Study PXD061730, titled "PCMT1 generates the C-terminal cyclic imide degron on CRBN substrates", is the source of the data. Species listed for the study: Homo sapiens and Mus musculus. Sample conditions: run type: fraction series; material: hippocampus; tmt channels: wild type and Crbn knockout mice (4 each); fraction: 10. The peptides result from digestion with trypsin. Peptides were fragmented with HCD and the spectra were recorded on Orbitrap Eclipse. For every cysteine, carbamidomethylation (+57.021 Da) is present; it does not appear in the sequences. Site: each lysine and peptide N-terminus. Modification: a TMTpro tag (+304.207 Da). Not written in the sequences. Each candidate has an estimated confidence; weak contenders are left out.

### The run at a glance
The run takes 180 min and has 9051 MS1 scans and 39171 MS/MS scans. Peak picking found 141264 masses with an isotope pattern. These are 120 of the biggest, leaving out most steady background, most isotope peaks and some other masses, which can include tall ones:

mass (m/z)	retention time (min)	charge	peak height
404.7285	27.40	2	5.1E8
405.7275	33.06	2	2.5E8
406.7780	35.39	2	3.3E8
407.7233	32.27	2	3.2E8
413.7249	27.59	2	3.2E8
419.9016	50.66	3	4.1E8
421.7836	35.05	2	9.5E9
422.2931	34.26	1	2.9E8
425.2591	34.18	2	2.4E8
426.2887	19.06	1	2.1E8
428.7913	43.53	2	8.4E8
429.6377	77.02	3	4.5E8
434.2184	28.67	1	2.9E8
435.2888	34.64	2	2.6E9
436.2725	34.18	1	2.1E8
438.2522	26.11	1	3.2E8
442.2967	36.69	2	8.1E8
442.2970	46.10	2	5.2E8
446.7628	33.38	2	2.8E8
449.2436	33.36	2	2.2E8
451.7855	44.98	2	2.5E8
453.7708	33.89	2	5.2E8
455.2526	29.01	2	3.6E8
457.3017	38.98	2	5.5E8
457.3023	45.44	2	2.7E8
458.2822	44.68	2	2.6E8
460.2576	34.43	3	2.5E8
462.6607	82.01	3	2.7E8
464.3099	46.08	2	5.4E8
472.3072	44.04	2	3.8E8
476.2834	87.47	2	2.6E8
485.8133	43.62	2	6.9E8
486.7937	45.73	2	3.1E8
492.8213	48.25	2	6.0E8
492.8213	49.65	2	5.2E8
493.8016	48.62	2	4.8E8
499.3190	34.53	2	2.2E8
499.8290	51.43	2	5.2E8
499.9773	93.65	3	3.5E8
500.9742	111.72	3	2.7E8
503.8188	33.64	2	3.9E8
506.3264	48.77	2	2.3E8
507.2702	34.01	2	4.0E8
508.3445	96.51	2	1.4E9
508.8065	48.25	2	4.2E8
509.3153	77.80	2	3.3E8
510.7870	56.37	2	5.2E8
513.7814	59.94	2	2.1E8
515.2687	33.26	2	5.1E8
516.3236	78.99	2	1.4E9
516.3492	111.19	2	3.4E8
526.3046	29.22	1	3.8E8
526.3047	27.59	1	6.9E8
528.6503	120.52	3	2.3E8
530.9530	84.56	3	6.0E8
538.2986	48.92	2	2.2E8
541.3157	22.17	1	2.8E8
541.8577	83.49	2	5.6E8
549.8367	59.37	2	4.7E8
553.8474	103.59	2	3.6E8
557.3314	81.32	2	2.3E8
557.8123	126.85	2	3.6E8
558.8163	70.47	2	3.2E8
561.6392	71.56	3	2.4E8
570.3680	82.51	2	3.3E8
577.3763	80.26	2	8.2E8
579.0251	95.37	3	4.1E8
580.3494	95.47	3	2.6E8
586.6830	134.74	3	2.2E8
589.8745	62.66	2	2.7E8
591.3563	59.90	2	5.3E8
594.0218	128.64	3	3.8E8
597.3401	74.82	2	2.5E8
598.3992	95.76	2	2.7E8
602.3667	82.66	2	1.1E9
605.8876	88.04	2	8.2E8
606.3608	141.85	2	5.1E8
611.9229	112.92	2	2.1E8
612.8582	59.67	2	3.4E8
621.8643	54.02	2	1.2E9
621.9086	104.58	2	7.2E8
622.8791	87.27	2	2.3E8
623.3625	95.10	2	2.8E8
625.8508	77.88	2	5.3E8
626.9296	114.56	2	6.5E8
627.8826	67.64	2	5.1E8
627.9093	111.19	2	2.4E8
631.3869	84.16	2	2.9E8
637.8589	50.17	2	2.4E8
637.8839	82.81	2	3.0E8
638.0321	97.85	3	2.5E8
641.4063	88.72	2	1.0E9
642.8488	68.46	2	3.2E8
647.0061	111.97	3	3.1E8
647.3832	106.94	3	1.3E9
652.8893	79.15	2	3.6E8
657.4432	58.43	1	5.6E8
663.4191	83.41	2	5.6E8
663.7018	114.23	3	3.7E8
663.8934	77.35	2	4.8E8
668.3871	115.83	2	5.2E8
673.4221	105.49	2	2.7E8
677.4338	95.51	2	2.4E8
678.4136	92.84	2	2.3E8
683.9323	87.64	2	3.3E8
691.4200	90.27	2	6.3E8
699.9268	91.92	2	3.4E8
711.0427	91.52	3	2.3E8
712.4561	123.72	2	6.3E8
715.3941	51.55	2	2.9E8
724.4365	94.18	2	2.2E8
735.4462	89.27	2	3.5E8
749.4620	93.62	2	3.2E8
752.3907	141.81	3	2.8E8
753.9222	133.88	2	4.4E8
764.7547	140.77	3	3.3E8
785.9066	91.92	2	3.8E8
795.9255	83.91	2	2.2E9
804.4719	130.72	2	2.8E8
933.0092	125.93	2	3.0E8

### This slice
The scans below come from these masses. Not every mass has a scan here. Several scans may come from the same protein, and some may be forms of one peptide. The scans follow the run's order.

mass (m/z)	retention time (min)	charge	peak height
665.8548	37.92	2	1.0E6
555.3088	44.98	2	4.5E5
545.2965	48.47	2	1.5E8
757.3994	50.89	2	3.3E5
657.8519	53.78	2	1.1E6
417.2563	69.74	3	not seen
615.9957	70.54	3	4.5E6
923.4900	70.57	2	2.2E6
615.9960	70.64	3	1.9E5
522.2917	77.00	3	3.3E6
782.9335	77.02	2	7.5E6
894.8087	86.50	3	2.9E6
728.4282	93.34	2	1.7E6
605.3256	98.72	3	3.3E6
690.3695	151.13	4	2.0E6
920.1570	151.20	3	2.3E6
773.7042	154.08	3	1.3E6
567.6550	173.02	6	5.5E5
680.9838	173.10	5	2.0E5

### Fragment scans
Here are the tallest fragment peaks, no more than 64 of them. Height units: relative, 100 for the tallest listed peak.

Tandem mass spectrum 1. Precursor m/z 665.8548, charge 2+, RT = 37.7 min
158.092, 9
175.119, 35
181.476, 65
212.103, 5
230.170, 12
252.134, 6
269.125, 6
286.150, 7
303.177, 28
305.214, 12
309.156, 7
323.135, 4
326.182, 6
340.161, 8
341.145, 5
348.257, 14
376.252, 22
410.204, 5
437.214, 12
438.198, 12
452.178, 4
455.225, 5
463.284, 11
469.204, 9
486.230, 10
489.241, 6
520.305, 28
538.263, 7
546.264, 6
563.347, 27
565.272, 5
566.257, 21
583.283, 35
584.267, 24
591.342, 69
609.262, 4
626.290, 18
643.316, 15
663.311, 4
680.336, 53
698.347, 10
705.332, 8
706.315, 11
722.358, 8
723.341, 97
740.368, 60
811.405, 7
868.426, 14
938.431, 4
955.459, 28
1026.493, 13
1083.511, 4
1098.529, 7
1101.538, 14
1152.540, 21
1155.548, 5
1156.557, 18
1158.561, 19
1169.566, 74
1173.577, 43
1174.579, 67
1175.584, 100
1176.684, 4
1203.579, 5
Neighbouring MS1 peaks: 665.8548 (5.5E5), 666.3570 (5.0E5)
First choice: ASGAPPGGQ[Deamidated]QR
Confidence: probable, 95%
Peak labels:
y(1)-17: 158.09
y(1): 175.12
PGG internal: 212.10
PPG internal: 252.13
y(2)-17: 286.15
y(2): 303.18
intact tag: 305.21
PPGG internal: 309.16
PGGQ[Deamidated] internal: 341.15
a(1): 348.26
b(1): 376.25
PPGGQ[Deamidated] internal: 438.20
b(2): 463.28
PGGQ[Deamidated]Q internal: 469.20
y(4): 489.24
b(3): 520.31
y(5): 546.26
a(4): 563.35
PPGGQ[Deamidated]Q internal: 566.26
b(4): 591.34
y(6)-17: 626.29
y(6): 643.32
y(7)-17: 723.34
y(7): 740.37
y(8): 811.41
y(9): 868.43
y(10)-17: 938.43
y(10): 955.46

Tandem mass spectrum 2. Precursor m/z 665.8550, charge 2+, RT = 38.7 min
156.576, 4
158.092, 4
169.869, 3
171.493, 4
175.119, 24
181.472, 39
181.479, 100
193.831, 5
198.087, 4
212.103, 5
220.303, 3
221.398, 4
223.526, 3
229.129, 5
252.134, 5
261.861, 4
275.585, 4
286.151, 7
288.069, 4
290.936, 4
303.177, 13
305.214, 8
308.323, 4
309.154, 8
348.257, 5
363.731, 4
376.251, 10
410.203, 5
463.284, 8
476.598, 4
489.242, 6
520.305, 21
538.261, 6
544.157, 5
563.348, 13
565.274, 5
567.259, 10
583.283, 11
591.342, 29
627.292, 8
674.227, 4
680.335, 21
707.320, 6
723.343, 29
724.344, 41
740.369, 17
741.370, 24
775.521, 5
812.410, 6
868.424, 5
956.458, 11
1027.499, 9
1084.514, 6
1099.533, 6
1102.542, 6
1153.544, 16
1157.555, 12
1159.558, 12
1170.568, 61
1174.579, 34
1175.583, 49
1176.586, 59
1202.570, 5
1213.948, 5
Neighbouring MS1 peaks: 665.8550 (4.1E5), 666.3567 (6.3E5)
The same precursor as scan 1. Recurring here: scan 1's b(2), b(3), b(4), y(1), y(2), y(4), y(7) and y(9).
First choice: ASGAPPGGQ[Deamidated]QR
Confidence: confident, 98%
Peak labels:
y(1)-17: 158.09
y(1): 175.12
PGG internal: 212.10
PPG internal: 252.13
y(2)-17: 286.15
y(2): 303.18
intact tag: 305.21
PPGG internal: 309.15
a(1): 348.26
b(1): 376.25
b(2): 463.28
y(4): 489.24
b(3): 520.31
a(4): 563.35
b(4): 591.34
y(7)-17: 723.34
y(7): 740.37
y(9): 868.42

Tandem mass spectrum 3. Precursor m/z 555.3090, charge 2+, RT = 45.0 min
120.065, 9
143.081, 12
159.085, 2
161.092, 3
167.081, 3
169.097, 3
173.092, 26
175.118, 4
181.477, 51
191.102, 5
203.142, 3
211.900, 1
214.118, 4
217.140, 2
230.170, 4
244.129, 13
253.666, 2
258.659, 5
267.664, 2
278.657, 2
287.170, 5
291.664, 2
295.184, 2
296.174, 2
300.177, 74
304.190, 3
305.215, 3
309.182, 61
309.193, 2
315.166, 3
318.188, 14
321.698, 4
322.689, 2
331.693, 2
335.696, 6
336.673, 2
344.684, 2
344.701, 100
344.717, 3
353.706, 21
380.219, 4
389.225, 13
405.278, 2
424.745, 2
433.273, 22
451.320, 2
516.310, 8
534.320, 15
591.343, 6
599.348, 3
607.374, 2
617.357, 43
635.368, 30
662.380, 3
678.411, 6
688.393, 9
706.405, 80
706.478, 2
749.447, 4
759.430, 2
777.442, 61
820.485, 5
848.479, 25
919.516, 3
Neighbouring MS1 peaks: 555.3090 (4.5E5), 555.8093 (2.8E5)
First choice: QTTAAAAAT
Confidence: confident, 99%
Peak labels:
y(1): 120.07
AA internal: 143.08
y(2)-18: 173.09
y(2): 191.10
AAA internal: 214.12
y(3)-18: 244.13
intact tag: 305.22
y(4)-18: 315.17
a(1): 405.28
b(1): 433.27
b(2)-18: 516.31
b(2): 534.32
a(3): 607.37
b(3)-18: 617.36
b(3): 635.37
a(4): 678.41
b(4)-18: 688.39
b(4): 706.41
a(5): 749.45
b(5)-18: 759.43
b(5): 777.44
a(6): 820.49
b(6): 848.48
b(7): 919.52

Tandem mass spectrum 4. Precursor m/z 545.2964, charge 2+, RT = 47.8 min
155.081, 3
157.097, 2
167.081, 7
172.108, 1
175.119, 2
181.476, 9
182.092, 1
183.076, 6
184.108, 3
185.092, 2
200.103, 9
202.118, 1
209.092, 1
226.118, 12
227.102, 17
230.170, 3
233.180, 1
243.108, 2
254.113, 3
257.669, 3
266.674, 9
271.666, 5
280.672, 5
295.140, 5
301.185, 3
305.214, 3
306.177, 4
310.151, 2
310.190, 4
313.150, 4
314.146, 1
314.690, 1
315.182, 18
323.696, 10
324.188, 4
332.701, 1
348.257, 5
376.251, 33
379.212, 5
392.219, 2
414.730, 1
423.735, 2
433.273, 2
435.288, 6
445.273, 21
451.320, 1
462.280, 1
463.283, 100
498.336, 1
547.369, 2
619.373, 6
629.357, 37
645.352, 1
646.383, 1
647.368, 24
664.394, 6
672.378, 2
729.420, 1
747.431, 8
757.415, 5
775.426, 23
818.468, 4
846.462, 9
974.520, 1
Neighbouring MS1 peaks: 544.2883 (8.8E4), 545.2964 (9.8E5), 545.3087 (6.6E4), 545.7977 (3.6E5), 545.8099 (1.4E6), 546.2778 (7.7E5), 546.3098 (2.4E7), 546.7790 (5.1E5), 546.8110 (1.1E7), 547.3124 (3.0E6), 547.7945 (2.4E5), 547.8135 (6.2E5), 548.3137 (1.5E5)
First choice: ASPSQAQP
Confidence: probable, 95%
Peak labels:
SP-28 internal: 157.10
SP-18 internal: 167.08
QA-28 internal: 172.11
SP internal: 185.09
QA internal: 200.10
y(2)-18: 226.12
y(2)-17: 227.10
PSQ-18 internal: 295.14
intact tag: 305.21
PSQ internal: 313.15
a(1): 348.26
b(1): 376.25
a(2): 435.29
b(2)-18: 445.27
b(2): 463.28
a(4): 619.37
b(4)-18: 629.36
b(4): 647.37
a(5): 747.43
b(5)-18: 757.42
b(5): 775.43
a(6): 818.47
b(6): 846.46
b(7): 974.52

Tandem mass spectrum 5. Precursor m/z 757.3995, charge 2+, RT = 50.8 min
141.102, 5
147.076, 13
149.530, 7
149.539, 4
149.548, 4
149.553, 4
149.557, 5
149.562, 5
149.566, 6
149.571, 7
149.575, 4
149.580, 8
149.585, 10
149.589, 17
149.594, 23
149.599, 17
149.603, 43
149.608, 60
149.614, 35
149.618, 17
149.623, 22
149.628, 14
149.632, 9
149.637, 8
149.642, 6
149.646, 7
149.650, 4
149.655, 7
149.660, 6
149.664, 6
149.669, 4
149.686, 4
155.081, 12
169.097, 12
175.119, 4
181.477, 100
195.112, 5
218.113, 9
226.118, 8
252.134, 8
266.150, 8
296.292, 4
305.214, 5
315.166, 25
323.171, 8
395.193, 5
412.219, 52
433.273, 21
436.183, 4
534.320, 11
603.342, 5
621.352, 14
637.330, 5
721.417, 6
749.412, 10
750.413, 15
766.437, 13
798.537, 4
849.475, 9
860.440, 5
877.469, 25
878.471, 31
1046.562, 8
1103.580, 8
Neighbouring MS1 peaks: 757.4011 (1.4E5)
First choice: QTSQQPAGPPAQ
Confidence: confident, 99%
Peak labels:
y(1): 147.08
y(2): 218.11
PAG internal: 226.12
GPP internal: 252.13
PPA internal: 266.15
intact tag: 305.21
y(3): 315.17
PAGP internal: 323.17
y(4)-17: 395.19
y(4): 412.22
b(1): 433.27
b(2): 534.32
b(3)-18: 603.34
b(3): 621.35
y(7): 637.33
a(4): 721.42
b(4): 749.41
a(5): 849.48
b(5)-17: 860.44
b(5): 877.47

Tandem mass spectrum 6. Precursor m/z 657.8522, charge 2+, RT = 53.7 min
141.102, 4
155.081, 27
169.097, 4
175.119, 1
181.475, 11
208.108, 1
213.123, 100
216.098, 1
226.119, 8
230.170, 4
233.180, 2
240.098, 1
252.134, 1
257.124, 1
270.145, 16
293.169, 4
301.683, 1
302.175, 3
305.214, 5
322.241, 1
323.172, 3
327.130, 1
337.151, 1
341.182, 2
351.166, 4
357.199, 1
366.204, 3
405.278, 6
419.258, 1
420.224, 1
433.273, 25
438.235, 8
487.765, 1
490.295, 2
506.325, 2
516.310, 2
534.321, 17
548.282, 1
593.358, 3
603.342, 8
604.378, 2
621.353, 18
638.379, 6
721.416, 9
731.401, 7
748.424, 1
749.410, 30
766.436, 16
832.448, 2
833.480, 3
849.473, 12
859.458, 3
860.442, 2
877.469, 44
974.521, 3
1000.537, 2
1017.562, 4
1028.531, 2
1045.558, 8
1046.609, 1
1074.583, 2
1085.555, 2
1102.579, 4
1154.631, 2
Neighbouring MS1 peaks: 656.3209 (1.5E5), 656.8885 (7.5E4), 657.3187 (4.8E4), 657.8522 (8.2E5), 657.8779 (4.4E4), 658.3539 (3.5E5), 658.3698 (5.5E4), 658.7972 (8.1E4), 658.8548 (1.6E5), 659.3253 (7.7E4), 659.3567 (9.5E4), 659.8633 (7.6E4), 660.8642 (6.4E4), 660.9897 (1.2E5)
Compared with scan 5, this peptide measures about 199.09 Da lighter. The peaks in common include scan 5's b(1), b(2), b(3), b(4) and b(5). Moved by the same mass: scan 5's y(4) to 213.12 (y(2) here), y(7) to 438.24 (y(5) here).
First choice: QTSQQPAGPP
Confidence: confident, 99%
Peak labels:
PA-28 internal: 141.10
GP internal: 155.08
PA internal: 169.10
y(2): 213.12
SQ internal: 216.10
QP internal: 226.12
y(3)-18: 252.13
QQ internal: 257.12
y(3): 270.15
intact tag: 305.21
y(4)-18: 323.17
y(4): 341.18
a(1): 405.28
b(1): 433.27
y(5): 438.24
a(2): 506.33
b(2)-18: 516.31
b(2): 534.32
a(3): 593.36
b(3)-18: 603.34
b(3): 621.35
a(4): 721.42
b(4)-18: 731.40
b(4): 749.41
a(5): 849.47
b(5)-18: 859.46
b(5)-17: 860.44
b(5): 877.47
b(6): 974.52
a(7): 1017.56
b(7)-17: 1028.53
b(7): 1045.56
a(8): 1074.58
b(8)-17: 1085.56
b(8): 1102.58

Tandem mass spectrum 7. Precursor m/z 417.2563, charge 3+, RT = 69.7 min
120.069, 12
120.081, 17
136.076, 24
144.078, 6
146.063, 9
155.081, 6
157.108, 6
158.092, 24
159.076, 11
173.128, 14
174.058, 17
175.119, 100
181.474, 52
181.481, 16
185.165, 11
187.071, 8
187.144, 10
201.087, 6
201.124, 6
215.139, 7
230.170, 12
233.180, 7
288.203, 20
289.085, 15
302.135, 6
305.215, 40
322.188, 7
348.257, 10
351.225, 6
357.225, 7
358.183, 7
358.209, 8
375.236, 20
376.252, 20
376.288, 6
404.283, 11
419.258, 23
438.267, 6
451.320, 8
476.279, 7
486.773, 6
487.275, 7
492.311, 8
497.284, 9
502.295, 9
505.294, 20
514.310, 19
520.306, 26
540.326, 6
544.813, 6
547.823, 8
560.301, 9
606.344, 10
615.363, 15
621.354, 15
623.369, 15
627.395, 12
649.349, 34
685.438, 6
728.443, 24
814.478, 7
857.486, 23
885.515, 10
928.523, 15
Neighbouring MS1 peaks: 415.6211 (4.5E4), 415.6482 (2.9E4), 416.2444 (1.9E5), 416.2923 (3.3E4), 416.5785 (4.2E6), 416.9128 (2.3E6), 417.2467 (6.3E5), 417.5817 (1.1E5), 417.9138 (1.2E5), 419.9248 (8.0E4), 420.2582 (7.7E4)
First choice: AETIRSLR
Confidence: confident, 99%
Peak labels:
y(1)-18: 157.11
y(1)-17: 158.09
y(1): 175.12
y(2): 288.20
intact tag: 305.22
a(1): 348.26
y(3)-18: 357.23
y(3)-17: 358.21
y(3): 375.24
b(1): 376.25
b(5)^2: 438.27
b(2): 505.29
y(4)-17: 514.31
b(3): 606.34
y(5)-17: 627.40
y(6)-17: 728.44
y(7)-17: 857.49

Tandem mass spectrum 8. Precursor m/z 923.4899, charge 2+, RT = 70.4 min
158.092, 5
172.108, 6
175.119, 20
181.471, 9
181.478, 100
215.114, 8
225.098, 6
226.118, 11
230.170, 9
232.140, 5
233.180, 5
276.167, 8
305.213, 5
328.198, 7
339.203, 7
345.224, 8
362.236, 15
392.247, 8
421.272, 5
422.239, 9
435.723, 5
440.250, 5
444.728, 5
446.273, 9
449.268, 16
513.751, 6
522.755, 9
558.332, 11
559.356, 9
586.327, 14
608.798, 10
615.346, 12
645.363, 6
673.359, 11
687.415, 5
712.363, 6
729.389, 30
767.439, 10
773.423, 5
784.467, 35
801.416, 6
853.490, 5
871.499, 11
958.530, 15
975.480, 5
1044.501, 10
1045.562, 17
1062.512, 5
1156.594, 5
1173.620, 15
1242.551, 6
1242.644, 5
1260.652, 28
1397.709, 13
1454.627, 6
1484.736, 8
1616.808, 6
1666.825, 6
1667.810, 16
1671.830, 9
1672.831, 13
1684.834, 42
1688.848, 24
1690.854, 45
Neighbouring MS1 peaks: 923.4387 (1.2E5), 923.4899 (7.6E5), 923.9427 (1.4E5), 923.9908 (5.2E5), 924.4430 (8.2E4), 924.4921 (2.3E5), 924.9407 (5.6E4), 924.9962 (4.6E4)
First choice: GSHSQSSSPGALTLGR
Confidence: confident, 99%
Peak labels:
y(1)-17: 158.09
y(1): 175.12
y(2)-17: 215.11
SH internal: 225.10
PGA internal: 226.12
y(2): 232.14
intact tag: 305.21
y(3)-17: 328.20
PGAL internal: 339.20
y(3): 345.22
b(1): 362.24
a(2): 421.27
PGALT internal: 440.25
y(4): 446.27
b(2): 449.27
b(8)-18^2: 522.76
a(3): 558.33
y(5): 559.36
b(3): 586.33
b(10)^2: 608.80
a(4): 645.36
b(4): 673.36
y(7): 687.42
y(8)-17: 767.44
a(5): 773.42
y(8): 784.47
b(5): 801.42
y(9)-18: 853.49
y(9): 871.50
y(10): 958.53
b(7): 975.48
b(8)-18: 1044.50
y(11): 1045.56
b(8): 1062.51
y(12)-17: 1156.59
y(12): 1173.62
y(13)-18: 1242.64
y(13): 1260.65
y(14): 1397.71
y(15): 1484.74

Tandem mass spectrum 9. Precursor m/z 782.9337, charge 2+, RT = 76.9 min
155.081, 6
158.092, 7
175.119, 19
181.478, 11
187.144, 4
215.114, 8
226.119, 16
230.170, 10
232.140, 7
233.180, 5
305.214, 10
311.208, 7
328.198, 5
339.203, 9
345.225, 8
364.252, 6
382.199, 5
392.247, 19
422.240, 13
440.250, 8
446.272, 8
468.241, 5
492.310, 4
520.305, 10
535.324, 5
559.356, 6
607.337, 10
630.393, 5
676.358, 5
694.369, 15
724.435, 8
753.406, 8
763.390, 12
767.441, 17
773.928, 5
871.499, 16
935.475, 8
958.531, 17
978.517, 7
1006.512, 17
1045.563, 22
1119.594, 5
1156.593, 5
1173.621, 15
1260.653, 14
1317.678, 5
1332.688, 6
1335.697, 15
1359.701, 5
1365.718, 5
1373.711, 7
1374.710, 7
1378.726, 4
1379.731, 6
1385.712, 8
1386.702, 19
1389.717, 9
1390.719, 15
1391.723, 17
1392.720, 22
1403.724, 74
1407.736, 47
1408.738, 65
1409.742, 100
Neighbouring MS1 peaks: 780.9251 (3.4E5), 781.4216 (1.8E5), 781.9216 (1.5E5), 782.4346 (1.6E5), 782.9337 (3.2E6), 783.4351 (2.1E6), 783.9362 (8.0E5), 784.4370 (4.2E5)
Compared with scan 8, the neutral mass is about 281.11 Da lighter. Shared peaks include that scan's y(2), y(3), y(4), y(5), y(9), y(10), y(11) and y(12). Moved by the same mass: that scan's b(4) to 392.25 (b(1) here), b(5) to 520.31 (b(2) here), b(7) to 694.37 (b(4) here).
First choice: SQSSSPGALTLGR
Confidence: confident, 99%
Peak labels:
y(1)-17: 158.09
y(1): 175.12
y(2)-17: 215.11
PGA internal: 226.12
y(2): 232.14
intact tag: 305.21
y(3)-17: 328.20
PGAL internal: 339.20
y(3): 345.23
a(1): 364.25
b(1): 392.25
PGALT internal: 440.25
y(4): 446.27
a(2): 492.31
b(2): 520.31
y(5): 559.36
b(3): 607.34
y(6): 630.39
b(4)-18: 676.36
b(4): 694.37
b(5)-18: 763.39
y(8)-17: 767.44
p-18^2: 773.93
y(9): 871.50
b(7): 935.48
y(10): 958.53
a(8): 978.52
b(8): 1006.51
y(11): 1045.56
b(9): 1119.59
y(12)-17: 1156.59
y(12): 1173.62
b(12)-17: 1373.71
b(12)-17 M+1: 1374.71

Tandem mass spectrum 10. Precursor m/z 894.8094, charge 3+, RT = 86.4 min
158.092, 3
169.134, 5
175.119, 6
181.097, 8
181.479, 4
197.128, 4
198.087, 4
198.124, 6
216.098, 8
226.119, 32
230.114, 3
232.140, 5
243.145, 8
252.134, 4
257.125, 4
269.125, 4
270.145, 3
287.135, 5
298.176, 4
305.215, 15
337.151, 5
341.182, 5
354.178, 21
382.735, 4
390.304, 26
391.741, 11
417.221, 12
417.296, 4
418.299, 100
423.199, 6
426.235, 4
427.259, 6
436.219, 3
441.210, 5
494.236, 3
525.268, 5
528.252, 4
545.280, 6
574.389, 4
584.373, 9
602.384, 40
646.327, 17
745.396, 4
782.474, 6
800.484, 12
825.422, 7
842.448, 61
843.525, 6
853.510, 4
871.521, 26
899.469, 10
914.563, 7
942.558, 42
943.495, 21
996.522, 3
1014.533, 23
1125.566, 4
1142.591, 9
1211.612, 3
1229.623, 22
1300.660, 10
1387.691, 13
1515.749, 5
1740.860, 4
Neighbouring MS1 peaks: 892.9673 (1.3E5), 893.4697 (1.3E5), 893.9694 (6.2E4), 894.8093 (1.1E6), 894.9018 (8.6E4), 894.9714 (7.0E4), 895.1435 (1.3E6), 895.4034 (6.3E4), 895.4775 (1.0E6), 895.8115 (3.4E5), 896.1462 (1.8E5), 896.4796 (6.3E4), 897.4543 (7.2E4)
First choice: LPSPTAAPQQSASQATPVTQGQGR
Confidence: confident, 99%
Peak labels:
y(1)-17: 158.09
PV-28 internal: 169.13
y(1): 175.12
PV internal: 197.13
QS-18 internal: 198.09
PQ-28 internal: 198.12
QS internal: 216.10
PQ internal: 226.12
TQ internal: 230.11
y(2): 232.14
PTA-18 internal: 252.13
QQ internal: 257.13
QSA-18 internal: 269.13
PTA internal: 270.15
QSA internal: 287.14
TPV internal: 298.18
intact tag: 305.22
PTAA internal: 341.18
PQQ internal: 354.18
a(1): 390.30
y(4): 417.22
b(1): 418.30
PVTQ internal: 426.24
PQQS internal: 441.21
PSPTAA internal: 525.27
y(5)-17: 528.25
y(5): 545.28
a(3): 574.39
b(3)-18: 584.37
b(3): 602.38
y(6): 646.33
y(7): 745.40
b(5)-18: 782.47
b(5): 800.48
y(8)-17: 825.42
y(8): 842.45
a(6): 843.53
b(6)-18: 853.51
b(6): 871.52
a(7): 914.56
b(7): 942.56
y(9): 943.50
y(10)-18: 996.52
y(10): 1014.53
y(11)-17: 1125.57
y(11): 1142.59
y(12)-18: 1211.61
y(12): 1229.62
y(13): 1300.66
y(14): 1387.69
y(15): 1515.75
y(17): 1740.86

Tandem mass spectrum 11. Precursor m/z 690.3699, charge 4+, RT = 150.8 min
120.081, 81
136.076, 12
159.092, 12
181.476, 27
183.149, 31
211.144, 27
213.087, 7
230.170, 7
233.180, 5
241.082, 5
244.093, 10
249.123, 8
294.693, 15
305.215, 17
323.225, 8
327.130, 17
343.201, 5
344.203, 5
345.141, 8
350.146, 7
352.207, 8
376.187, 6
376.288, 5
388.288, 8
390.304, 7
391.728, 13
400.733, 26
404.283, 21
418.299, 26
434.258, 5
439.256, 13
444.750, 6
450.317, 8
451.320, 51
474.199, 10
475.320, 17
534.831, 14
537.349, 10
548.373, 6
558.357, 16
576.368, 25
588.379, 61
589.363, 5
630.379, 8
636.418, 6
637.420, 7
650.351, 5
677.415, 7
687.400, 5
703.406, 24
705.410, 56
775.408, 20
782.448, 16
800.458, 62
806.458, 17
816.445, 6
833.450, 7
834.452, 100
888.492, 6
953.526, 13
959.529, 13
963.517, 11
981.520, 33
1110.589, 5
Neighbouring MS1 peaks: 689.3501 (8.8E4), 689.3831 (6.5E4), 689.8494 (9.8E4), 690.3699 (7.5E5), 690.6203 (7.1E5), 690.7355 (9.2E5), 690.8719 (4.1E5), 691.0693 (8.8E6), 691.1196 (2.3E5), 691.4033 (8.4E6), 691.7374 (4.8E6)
First choice: LGTEEFPLIDQTFYPN[Deamidated]HK
Confidence: confident, 99%
Peak labels:
imm. F: 120.08
imm. Y: 136.08
PL-28 internal: 183.15
PL internal: 211.14
PN[Deamidated] internal: 213.09
DQ internal: 244.09
TF internal: 249.12
y(2)^2: 294.69
intact tag: 305.22
DQT-18 internal: 327.13
DQT internal: 345.14
PN[Deamidated]H internal: 350.15
y(3)^2: 352.21
a(1): 390.30
y(4)^2: 400.73
b(1): 418.30
PLID internal: 439.26
y(1): 451.32
b(2): 475.32
a(3): 548.37
b(3)-18: 558.36
b(3): 576.37
y(2): 588.38
a(4): 677.42
b(4)-18: 687.40
y(3): 703.41
b(4): 705.41
y(10)-18^2: 775.41
y(4)-18: 782.45
y(4): 800.46
a(5): 806.46
b(5)-18: 816.45
b(5): 834.45
a(6): 953.53
y(5): 963.52
b(6): 981.52
y(6): 1110.59

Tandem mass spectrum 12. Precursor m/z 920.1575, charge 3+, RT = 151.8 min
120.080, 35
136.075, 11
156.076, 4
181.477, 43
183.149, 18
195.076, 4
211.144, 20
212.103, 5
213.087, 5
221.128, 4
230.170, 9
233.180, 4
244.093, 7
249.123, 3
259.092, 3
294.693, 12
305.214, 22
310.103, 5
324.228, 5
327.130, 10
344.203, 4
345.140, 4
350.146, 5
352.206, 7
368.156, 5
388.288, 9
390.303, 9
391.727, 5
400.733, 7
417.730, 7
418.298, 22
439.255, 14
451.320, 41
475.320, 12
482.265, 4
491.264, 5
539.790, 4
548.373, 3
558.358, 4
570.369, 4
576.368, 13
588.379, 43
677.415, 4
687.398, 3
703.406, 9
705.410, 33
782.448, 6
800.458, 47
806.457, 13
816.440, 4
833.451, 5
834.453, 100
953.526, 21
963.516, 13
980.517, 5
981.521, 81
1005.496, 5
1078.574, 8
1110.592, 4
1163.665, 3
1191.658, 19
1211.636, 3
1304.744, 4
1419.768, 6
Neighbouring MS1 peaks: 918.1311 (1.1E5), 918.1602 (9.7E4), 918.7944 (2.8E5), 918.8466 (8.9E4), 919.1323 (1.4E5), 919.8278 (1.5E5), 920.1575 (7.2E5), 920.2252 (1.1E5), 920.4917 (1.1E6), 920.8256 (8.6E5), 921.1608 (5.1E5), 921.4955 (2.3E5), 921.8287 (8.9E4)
Same neutral mass as scan 11, in a different charge state. Recurring here: scan 11's y(2), y(2)^2, y(3), y(3)^2, y(4), y(4)^2, y(5) and y(6).
First choice: LGTEEFPLIDQTFYPN[Deamidated]HK
Confidence: confident, 99%
Peak labels:
imm. F: 120.08
imm. Y: 136.08
PL-28 internal: 183.15
PL internal: 211.14
PN[Deamidated] internal: 213.09
TF-28 internal: 221.13
DQ internal: 244.09
TF internal: 249.12
EE internal: 259.09
y(2)^2: 294.69
intact tag: 305.21
PLI internal: 324.23
DQT-18 internal: 327.13
DQT internal: 345.14
PN[Deamidated]H internal: 350.15
y(3)^2: 352.21
a(1): 390.30
y(4)^2: 400.73
b(1): 418.30
PLID internal: 439.26
y(1): 451.32
b(2): 475.32
y(5)^2: 482.27
a(3): 548.37
b(3)-18: 558.36
y(2)-18: 570.37
b(3): 576.37
y(2): 588.38
a(4): 677.42
b(4)-18: 687.40
y(3): 703.41
b(4): 705.41
y(4)-18: 782.45
y(4): 800.46
a(5): 806.46
b(5)-18: 816.44
b(5): 834.45
a(6): 953.53
y(5): 963.52
b(6): 981.52
b(7): 1078.57
y(6): 1110.59
a(8): 1163.67
b(8): 1191.66
y(7): 1211.64
b(9): 1304.74
b(10): 1419.77

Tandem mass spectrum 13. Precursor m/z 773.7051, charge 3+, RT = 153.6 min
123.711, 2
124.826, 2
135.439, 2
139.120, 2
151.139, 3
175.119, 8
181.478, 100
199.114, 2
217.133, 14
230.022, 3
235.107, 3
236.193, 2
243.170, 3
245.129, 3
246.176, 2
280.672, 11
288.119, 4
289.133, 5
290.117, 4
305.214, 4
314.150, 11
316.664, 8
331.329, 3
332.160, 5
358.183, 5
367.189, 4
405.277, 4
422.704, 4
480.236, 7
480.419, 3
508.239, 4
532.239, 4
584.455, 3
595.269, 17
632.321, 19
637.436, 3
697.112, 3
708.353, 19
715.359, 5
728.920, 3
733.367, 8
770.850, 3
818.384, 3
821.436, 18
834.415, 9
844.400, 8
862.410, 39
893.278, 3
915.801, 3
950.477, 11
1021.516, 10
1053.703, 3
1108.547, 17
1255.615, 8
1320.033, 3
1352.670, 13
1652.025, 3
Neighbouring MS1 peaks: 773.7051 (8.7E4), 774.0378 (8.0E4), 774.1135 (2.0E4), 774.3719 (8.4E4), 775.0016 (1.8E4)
First choice: unknown

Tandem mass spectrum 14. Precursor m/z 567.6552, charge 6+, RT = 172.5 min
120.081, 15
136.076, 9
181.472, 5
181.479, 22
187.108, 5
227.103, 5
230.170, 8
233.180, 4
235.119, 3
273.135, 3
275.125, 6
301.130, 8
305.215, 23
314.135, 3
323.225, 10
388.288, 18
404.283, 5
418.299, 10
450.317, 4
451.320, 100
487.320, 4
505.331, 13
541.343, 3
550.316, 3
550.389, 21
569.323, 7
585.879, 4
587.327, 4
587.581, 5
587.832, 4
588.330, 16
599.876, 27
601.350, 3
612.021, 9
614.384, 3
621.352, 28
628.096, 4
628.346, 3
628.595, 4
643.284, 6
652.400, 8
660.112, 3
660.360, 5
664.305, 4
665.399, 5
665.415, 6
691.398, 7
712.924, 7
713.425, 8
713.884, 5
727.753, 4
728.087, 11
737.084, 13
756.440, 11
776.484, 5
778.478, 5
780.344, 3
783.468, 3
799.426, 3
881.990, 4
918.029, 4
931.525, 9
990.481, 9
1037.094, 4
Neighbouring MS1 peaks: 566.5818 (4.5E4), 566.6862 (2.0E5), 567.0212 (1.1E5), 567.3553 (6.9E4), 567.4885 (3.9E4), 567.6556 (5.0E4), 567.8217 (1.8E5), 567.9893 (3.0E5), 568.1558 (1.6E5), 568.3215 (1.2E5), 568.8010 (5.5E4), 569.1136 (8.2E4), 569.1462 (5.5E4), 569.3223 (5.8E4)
First choice: ISFNKPESHGGVPIHHYQVDVK
Confidence: confident, 99%
Peak labels:
imm. F: 120.08
imm. Y: 136.08
PE internal: 227.10
HY-28 internal: 273.14
HH internal: 275.13
HY internal: 301.13
intact tag: 305.22
PES internal: 314.14
b(1): 418.30
y(1): 451.32
b(2)-18: 487.32
b(2): 505.33
b(9)^3: 550.32
y(2): 550.39
b(10)^3: 569.32
y(7)-18^2: 587.83
b(11)^3: 588.33
b(5)^2: 599.88
b(12)^3: 621.35
b(3): 652.40
y(3): 665.42
b(14)^3: 691.40
b(7)^2: 712.92
b(7)^2 M+1: 713.43
b(15)^3: 737.08
b(8)^2: 756.44
b(11)^2: 881.99
b(12)^2: 931.53

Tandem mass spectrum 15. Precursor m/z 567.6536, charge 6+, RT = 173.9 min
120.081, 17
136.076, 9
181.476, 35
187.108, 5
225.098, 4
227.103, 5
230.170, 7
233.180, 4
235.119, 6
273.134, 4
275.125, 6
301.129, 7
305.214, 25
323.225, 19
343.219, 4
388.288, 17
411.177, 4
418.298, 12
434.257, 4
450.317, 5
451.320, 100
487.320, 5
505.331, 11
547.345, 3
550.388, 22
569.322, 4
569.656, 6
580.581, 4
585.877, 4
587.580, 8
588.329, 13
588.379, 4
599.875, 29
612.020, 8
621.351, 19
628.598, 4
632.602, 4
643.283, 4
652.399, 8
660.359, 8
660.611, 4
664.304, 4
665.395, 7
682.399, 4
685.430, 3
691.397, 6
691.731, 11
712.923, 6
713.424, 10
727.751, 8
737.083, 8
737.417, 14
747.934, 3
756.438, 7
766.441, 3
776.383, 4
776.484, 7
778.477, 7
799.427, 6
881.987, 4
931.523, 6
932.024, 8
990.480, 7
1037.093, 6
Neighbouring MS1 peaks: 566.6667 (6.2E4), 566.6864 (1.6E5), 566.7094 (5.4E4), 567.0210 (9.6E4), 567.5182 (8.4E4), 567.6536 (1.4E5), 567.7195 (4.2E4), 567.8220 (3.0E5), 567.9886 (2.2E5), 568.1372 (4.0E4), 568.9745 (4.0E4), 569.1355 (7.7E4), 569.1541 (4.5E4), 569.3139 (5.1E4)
The same precursor as scan 14. Recurring here: that scan's b(11)^2, b(11)^3, b(12)^2, b(12)^3, b(14)^3, b(15)^3, y(1) and y(2).
First choice: ISFNKPESHGGVPIHHYQVDVK
Confidence: confident, 99%
Peak labels:
imm. F: 120.08
imm. Y: 136.08
SH internal: 225.10
PE internal: 227.10
HY-28 internal: 273.13
HH internal: 275.13
HY internal: 301.13
intact tag: 305.21
b(1): 418.30
y(1): 451.32
b(2)-18: 487.32
b(2): 505.33
y(2): 550.39
b(10)^3: 569.32
b(10)^3 M+1: 569.66
b(11)^3: 588.33
b(5)^2: 599.88
b(12)^3: 621.35
b(3): 652.40
b(14)^3: 691.40
b(14)^3 M+1: 691.73
b(7)^2: 712.92
b(7)^2 M+1: 713.42
b(15)^3: 737.08
b(15)^3 M+1: 737.42
b(8)^2: 756.44
b(4): 766.44
PIHHYQ internal: 776.38
b(11)^2: 881.99
b(12)^2: 931.52
b(12)^2 M+1: 932.02

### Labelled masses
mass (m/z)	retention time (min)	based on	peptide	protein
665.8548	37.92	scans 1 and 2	ASGAPPGGQ[Deamidated]QR	Syn1
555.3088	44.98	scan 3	QTTAAAAAT	Syn1
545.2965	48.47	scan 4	ASPSQAQP	a variant or close relative of Syn1
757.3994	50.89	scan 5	QTSQQPAGPPAQ	Syn1
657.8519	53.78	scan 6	QTSQQPAGPP	Syn1
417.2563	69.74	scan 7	AETIRSLR	Syn1 (or a close relative)
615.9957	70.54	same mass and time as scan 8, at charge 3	GSHSQSSSPGALTLGR	Syn1
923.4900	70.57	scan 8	GSHSQSSSPGALTLGR	Syn1
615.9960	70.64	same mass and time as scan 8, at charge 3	GSHSQSSSPGALTLGR	Syn1
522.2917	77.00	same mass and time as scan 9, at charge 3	SQSSSPGALTLGR	Syn1
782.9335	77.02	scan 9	SQSSSPGALTLGR	Syn1
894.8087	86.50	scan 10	LPSPTAAPQQSASQATPVTQGQGR	Syn1
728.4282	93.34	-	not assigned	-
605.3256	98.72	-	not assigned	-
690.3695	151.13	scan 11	LGTEEFPLIDQTFYPN[Deamidated]HK	Syn1
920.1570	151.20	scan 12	LGTEEFPLIDQTFYPN[Deamidated]HK	Syn1
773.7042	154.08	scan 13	not assigned	-
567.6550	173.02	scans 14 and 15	ISFNKPESHGGVPIHHYQVDVK	Ncam2
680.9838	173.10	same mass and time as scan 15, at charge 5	ISFNKPESHGGVPIHHYQVDVK	Ncam2

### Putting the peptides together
- Scans 1, 2, 3, 4, 5, 6, 7, 8, 9, 10, 11 and 12: 10 peptides of Synapsin-1 (Syn1, O88935) or of its close relatives.